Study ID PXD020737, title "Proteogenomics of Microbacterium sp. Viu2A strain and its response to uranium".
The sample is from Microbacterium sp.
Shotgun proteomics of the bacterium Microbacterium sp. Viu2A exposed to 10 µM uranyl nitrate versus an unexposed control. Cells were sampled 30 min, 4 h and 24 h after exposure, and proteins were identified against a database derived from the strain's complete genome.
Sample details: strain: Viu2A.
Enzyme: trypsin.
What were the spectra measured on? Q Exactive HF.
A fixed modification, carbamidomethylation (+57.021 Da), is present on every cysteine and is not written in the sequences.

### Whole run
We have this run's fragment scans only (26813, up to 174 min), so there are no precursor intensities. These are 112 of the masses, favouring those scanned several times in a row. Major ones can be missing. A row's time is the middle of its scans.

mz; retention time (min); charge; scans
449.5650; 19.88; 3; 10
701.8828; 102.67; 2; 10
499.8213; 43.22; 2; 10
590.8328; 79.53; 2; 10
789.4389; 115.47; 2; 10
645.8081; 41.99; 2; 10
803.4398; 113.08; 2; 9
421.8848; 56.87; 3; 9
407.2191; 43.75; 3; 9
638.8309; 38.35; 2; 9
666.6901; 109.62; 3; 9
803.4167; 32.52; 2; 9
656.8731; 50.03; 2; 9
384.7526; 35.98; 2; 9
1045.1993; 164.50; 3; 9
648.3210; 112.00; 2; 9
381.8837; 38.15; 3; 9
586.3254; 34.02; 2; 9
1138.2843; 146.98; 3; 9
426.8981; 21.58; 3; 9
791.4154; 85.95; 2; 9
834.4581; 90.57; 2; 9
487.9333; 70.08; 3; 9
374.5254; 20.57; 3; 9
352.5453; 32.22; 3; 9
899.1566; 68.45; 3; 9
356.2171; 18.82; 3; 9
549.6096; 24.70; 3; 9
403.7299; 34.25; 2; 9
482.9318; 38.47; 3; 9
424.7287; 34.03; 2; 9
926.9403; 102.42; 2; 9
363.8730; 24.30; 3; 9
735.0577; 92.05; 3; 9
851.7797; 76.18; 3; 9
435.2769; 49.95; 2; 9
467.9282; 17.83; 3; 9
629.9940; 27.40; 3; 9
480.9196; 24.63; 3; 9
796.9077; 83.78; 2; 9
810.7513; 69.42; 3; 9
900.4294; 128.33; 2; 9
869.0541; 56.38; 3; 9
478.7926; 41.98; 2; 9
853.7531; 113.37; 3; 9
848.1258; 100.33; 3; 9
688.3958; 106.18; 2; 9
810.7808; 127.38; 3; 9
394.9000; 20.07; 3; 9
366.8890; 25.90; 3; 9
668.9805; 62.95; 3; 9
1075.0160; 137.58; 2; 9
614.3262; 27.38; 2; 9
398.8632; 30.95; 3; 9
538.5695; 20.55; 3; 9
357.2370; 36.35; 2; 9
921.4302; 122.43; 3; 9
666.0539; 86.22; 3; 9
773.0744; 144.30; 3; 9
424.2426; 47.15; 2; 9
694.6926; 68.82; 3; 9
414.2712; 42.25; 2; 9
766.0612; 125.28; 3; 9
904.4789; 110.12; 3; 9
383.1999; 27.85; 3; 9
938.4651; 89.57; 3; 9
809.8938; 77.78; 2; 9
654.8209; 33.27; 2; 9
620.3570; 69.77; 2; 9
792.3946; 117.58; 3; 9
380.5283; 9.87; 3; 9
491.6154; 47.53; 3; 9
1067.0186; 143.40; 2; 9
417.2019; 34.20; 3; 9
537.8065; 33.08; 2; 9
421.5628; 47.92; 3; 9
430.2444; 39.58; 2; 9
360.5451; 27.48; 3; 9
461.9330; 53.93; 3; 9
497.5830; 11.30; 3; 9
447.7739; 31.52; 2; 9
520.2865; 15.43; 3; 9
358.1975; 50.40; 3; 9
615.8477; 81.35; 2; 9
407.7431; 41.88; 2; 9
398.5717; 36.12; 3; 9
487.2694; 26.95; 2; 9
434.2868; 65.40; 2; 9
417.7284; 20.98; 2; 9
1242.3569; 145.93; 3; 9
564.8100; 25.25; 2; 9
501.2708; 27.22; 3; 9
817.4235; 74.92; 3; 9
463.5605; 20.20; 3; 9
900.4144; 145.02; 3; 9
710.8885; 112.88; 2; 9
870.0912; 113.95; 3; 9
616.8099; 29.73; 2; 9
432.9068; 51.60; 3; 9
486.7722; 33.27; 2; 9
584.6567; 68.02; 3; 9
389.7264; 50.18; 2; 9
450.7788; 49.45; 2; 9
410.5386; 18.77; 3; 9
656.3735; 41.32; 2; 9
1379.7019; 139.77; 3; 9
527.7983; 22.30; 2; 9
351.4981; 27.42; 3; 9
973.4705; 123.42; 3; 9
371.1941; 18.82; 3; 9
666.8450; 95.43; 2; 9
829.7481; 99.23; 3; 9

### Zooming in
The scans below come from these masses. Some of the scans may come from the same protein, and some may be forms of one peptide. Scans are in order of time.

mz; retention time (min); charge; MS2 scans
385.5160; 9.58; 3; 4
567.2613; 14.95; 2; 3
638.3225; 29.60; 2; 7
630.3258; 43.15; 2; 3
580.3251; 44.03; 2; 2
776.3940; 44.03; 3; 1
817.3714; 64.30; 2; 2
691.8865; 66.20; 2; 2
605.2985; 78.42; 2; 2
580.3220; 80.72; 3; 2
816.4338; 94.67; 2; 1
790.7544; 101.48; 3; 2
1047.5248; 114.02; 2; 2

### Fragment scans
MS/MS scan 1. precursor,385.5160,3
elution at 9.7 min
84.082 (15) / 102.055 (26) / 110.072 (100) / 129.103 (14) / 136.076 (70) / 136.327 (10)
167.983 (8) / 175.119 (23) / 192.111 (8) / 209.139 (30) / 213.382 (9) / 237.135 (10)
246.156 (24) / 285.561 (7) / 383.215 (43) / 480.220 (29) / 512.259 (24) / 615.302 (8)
Match: HVDAGYEHAR [confident, 99%]
Protein: Urocanate hydratase (hutU, A0AAJ6ANV2, Microbacterium maritypicum)
Ion assignments: 102.06 [imm E], 110.07 [imm H], 136.08 [imm Y], 175.12 [y1], 192.11 [y3++], 209.14 [a2], 237.14 [b2], 246.16 [y2], 383.22 [y3], 480.22 [b5], 512.26 [y4]

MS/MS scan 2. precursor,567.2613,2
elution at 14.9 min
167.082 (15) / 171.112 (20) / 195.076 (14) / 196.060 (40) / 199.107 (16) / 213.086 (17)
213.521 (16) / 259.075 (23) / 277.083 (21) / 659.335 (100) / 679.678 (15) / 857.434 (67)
Match: EM(ox)PTPGSEAAK [tentative, 60%]
Protein: Membrane protein insertase YidC (yidC, A0AAD3ZX60, Microbacterium maritypicum), if the peptide is right
Ion assignments: 171.11 [int. PT-CO], 199.11 [int. PT], 213.09 [b2-CH4SO], 259.08 [b2-H2O], 277.08 [b2], 659.34 [y7], 857.43 [y9]

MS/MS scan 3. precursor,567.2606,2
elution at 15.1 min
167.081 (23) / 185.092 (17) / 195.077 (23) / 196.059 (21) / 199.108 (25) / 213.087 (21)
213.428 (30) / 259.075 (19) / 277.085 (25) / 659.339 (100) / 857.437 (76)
Match: EM(ox)PTPGSEAAK [tentative, 60%]
Protein: Membrane protein insertase YidC (yidC, A0AAD3ZX60, Microbacterium maritypicum), if the peptide is right
Ion assignments: 199.11 [int. PT], 213.09 [b2-CH4SO], 259.08 [b2-H2O], 277.09 [b2], 659.34 [y7], 857.44 [y9]

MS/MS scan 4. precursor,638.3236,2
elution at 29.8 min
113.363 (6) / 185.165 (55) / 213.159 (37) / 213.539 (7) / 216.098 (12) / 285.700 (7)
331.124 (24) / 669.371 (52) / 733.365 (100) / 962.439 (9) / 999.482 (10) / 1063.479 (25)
Match: VLTNDPGTGVM(ox)R [fairly confident, 90%]
Protein: Urocanate hydratase (hutU, A0AAJ6ANV2, Microbacterium maritypicum)
Ion assignments: 185.17 [a2], 213.16 [b2], 216.10 [int. TN], 331.12 [int. TND], 669.37 [y7-CH4SO], 733.37 [y7], 962.44 [y9], 999.48 [y10-CH4SO], 1063.48 [y10]

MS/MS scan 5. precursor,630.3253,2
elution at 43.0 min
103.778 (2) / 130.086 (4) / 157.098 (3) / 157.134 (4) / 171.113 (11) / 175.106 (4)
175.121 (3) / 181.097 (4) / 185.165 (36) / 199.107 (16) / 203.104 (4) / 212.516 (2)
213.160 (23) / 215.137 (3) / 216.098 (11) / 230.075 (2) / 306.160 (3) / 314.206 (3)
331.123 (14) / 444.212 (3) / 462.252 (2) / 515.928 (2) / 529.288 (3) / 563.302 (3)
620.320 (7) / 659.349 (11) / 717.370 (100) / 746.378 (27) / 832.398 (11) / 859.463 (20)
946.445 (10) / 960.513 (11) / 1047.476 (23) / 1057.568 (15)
Compared with scan 4, this peptide measures about 16.00 Da lighter. The peaks in common include scan 4's b2. Shifted by that mass: that scan's y7 to 717.37, y9 to 946.45, y10 to 1047.48.
Match: VLTNDPGTGVMR [confident, 99%]
Protein: Urocanate hydratase (hutU, A0AAJ6ANV2, Microbacterium maritypicum)
Ion assignments: 157.10 [int. GV], 175.12 [y1], 185.17 [a2], 213.16 [b2], 216.10 [int. TN], 306.16 [y2], 314.21 [b3], 331.12 [int. TND], 444.21 [int. LTND], 462.25 [y4], 563.30 [y5], 620.32 [y6], 717.37 [y7], 832.40 [y8], 946.45 [y9], 1047.48 [y10]

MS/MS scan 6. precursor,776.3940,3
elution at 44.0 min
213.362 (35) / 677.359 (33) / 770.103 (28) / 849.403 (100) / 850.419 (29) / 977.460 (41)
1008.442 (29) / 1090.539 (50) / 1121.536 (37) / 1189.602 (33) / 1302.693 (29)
Match: QHGGETNTSLIVLQGDGSEKTR [fairly confident, 90%]
Protein: Amino acid ABC transporter permease (PWF71_05925, A0AAJ5VDF5, Microbacterium maritypicum)
Ion assignments: 677.36 [y6], 849.40 [y8], 977.46 [y9], 1008.44 [b10-NH3], 1090.54 [y10], 1189.60 [y11], 1302.69 [y12]

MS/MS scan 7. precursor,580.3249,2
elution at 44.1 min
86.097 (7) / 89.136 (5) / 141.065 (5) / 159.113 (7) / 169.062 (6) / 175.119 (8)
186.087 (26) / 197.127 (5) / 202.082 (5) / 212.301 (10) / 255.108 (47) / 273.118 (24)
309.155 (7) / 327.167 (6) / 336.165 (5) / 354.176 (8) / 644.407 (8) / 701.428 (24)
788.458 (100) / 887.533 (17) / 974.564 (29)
Match: ANSVSGGVTVLR [confident, 99%]
Protein: DUF4097 domain-containing protein (F6W70_11815, A0AAD3X0Q0, Microbacterium maritypicum)
Ion assignments: 86.10 [imm L/I], 169.06 [b2-NH3], 175.12 [y1], 186.09 [b2], 202.08 [int. NS], 255.11 [b3-H2O], 273.12 [b3], 354.18 [b4-H2O], 644.41 [y6], 701.43 [y7], 788.46 [y8], 887.53 [y9], 974.56 [y10]

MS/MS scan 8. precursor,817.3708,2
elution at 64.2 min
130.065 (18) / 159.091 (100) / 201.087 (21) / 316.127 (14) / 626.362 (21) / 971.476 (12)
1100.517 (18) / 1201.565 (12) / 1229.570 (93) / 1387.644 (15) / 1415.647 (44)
Match: RTPASITEDEEWEA [fairly confident, 90%]
Protein: DUF4097 domain-containing protein (F6W70_11815, A0AAD3X0Q0, Microbacterium maritypicum)
Ion assignments: 159.09 [imm W], 201.09 [y2-H2O], 316.13 [int. EW], 626.36 [b6], 971.48 [b9], 1100.52 [b10], 1201.57 [a11], 1229.57 [b11], 1387.64 [a12], 1415.65 [b12]

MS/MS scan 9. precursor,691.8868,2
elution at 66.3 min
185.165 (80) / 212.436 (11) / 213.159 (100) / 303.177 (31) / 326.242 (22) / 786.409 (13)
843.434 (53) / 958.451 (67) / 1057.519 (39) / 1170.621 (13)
Match: IVLVDGPVTADGAR [fairly confident, 90%]
Protein: 2,3,4,5-tetrahydropyridine-2,6-dicarboxylate N-succinyltransferase (dapD, A0AAD3ZZT7, Microbacterium maritypicum)
Ion assignments: 185.17 [a2], 213.16 [b2], 303.18 [y3], 326.24 [b3], 786.41 [y8], 843.43 [y9], 958.45 [y10], 1057.52 [y11], 1170.62 [y12]

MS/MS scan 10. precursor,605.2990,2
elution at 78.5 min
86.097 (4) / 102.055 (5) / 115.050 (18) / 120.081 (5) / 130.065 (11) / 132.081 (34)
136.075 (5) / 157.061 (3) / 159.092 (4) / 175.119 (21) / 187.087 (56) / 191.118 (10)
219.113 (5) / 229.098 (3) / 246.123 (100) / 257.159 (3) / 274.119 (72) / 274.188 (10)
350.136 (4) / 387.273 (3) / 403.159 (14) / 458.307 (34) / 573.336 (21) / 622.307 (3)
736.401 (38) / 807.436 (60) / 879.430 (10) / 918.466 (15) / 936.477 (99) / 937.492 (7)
Match: SWEAYDAIVR [confident, 99%]
Protein: Urocanate hydratase (hutU, A0AAJ6ANV2, Microbacterium maritypicum)
Ion assignments: 86.10 [imm L/I], 102.06 [imm E], 136.08 [imm Y], 159.09 [imm W], 175.12 [y1], 246.12 [a2], 257.16 [y2-NH3], 274.12 [b2], 274.19 [y2], 350.14 [int. AYD], 387.27 [y3], 403.16 [b3], 458.31 [y4], 573.34 [y5], 736.40 [y6], 807.44 [y7], 918.47 [y8-H2O], 936.48 [y8]

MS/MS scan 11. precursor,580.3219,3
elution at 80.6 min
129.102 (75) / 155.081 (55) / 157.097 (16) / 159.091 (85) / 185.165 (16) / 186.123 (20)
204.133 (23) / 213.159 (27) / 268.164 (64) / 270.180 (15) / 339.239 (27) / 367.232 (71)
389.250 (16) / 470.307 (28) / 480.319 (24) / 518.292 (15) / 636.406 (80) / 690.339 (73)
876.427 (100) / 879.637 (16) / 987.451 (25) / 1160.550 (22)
Match: PGIVIVGVQWGDEGKGK [confident, 99%]
Protein: Adenylosuccinate synthase (NMQ05_00465, A0ACD4B5X1, Microbacterium maritypicum)
Ion assignments: 129.10 [y1-H2O], 155.08 [b2], 157.10 [int. VG], 159.09 [imm W], 185.17 [int. IV-CO], 186.12 [y2-H2O], 204.13 [y2], 213.16 [int. IV], 268.16 [b3], 270.18 [int. GIV], 339.24 [a4], 367.23 [b4], 389.25 [y4], 480.32 [b5], 518.29 [y5], 636.41 [b7], 690.34 [y7], 876.43 [y8], 987.45 [y9-NH3]

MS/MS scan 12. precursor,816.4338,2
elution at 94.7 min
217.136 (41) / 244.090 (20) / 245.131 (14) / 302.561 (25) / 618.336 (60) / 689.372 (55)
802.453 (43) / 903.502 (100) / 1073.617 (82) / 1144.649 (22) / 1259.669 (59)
Match: MLQDAGITIAPFAGAR [confident, 99%]
Protein: 5-oxoprolinase subunit A (pxpA, A0AAD3ZY45, Microbacterium maritypicum)
Ion assignments: 217.14 [a2], 245.13 [b2], 618.34 [y6], 689.37 [y7], 802.45 [y8], 903.50 [y9], 1073.62 [y11], 1144.65 [y12], 1259.67 [y13]

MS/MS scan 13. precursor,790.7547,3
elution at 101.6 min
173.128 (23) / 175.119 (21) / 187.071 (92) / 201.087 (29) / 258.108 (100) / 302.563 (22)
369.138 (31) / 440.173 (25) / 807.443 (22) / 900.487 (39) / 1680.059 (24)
Match: EAGEALSVGVVGNAAEVFPELRR [tentative, 60%]
Protein: Urocanate hydratase (hutU, A0AAJ6ANV2, Microbacterium maritypicum), if the peptide is right
Ion assignments: 175.12 [y1], 187.07 [int. GE], 201.09 [b2], 258.11 [b3], 369.14 [b4-H2O], 440.17 [b5-H2O], 807.44 [y15++], 900.49 [y17++]

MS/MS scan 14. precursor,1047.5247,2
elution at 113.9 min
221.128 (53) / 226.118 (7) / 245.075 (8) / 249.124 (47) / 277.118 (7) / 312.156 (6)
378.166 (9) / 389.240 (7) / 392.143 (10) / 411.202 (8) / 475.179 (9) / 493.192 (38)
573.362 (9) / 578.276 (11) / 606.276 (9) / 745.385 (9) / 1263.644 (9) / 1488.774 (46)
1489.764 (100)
Match: TFEDLPQNAQDYVLALEK [fairly confident, 90%]
Protein: Adenylosuccinate synthase (NMQ05_00465, A0ACD4B5X1, Microbacterium maritypicum)
Ion assignments: 221.13 [a2], 226.12 [int. PQ], 245.08 [int. ED], 249.12 [b2], 277.12 [int. FE], 378.17 [b3], 389.24 [y3], 392.14 [int. FED], 411.20 [int. PQNA], 475.18 [b4-H2O], 493.19 [b4], 573.36 [y5], 606.28 [b5], 1488.77 [y13]

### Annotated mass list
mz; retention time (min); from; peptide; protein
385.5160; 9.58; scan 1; HVDAGYEHAR; hutU
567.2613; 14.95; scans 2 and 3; EM(ox)PTPGSEAAK (uncertain); yidC, if the peptide is right
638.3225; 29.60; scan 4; VLTNDPGTGVM(ox)R; hutU
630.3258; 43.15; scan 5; VLTNDPGTGVMR; hutU
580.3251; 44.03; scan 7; ANSVSGGVTVLR; DUF4097 domain-containing protein (A0AAD3X0Q0)
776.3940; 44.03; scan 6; QHGGETNTSLIVLQGDGSEKTR; Amino acid ABC transporter permease (A0AAJ5VDF5)
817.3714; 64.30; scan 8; RTPASITEDEEWEA; DUF4097 domain-containing protein (A0AAD3X0Q0)
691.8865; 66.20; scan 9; IVLVDGPVTADGAR; dapD
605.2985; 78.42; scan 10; SWEAYDAIVR; hutU
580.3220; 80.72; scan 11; PGIVIVGVQWGDEGKGK; Adenylosuccinate synthase (A0ACD4B5X1)
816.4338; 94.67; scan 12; MLQDAGITIAPFAGAR; pxpA
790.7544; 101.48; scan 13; EAGEALSVGVVGNAAEVFPELRR (uncertain); hutU, if the peptide is right
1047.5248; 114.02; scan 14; TFEDLPQNAQDYVLALEK; Adenylosuccinate synthase (A0ACD4B5X1)

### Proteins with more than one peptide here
- Scans 1, 4, 5 and 10: 3 peptides of Urocanate hydratase (hutU, A0AAJ6ANV2, Microbacterium maritypicum). These scans cover residues 61-70 and 520-541 of its 554 residues. Scan 13 may belong here too.
- Scans 7 and 8: 2 peptides of DUF4097 domain-containing protein (F6W70_11815, A0AAD3X0Q0, Microbacterium maritypicum). These scans cover residues 254-279 of its 279 residues.
- Scans 11 and 14: 2 peptides of Adenylosuccinate synthase (NMQ05_00465, A0ACD4B5X1, Microbacterium maritypicum). These scans cover residues 2-18 and 385-402 of its 428 residues.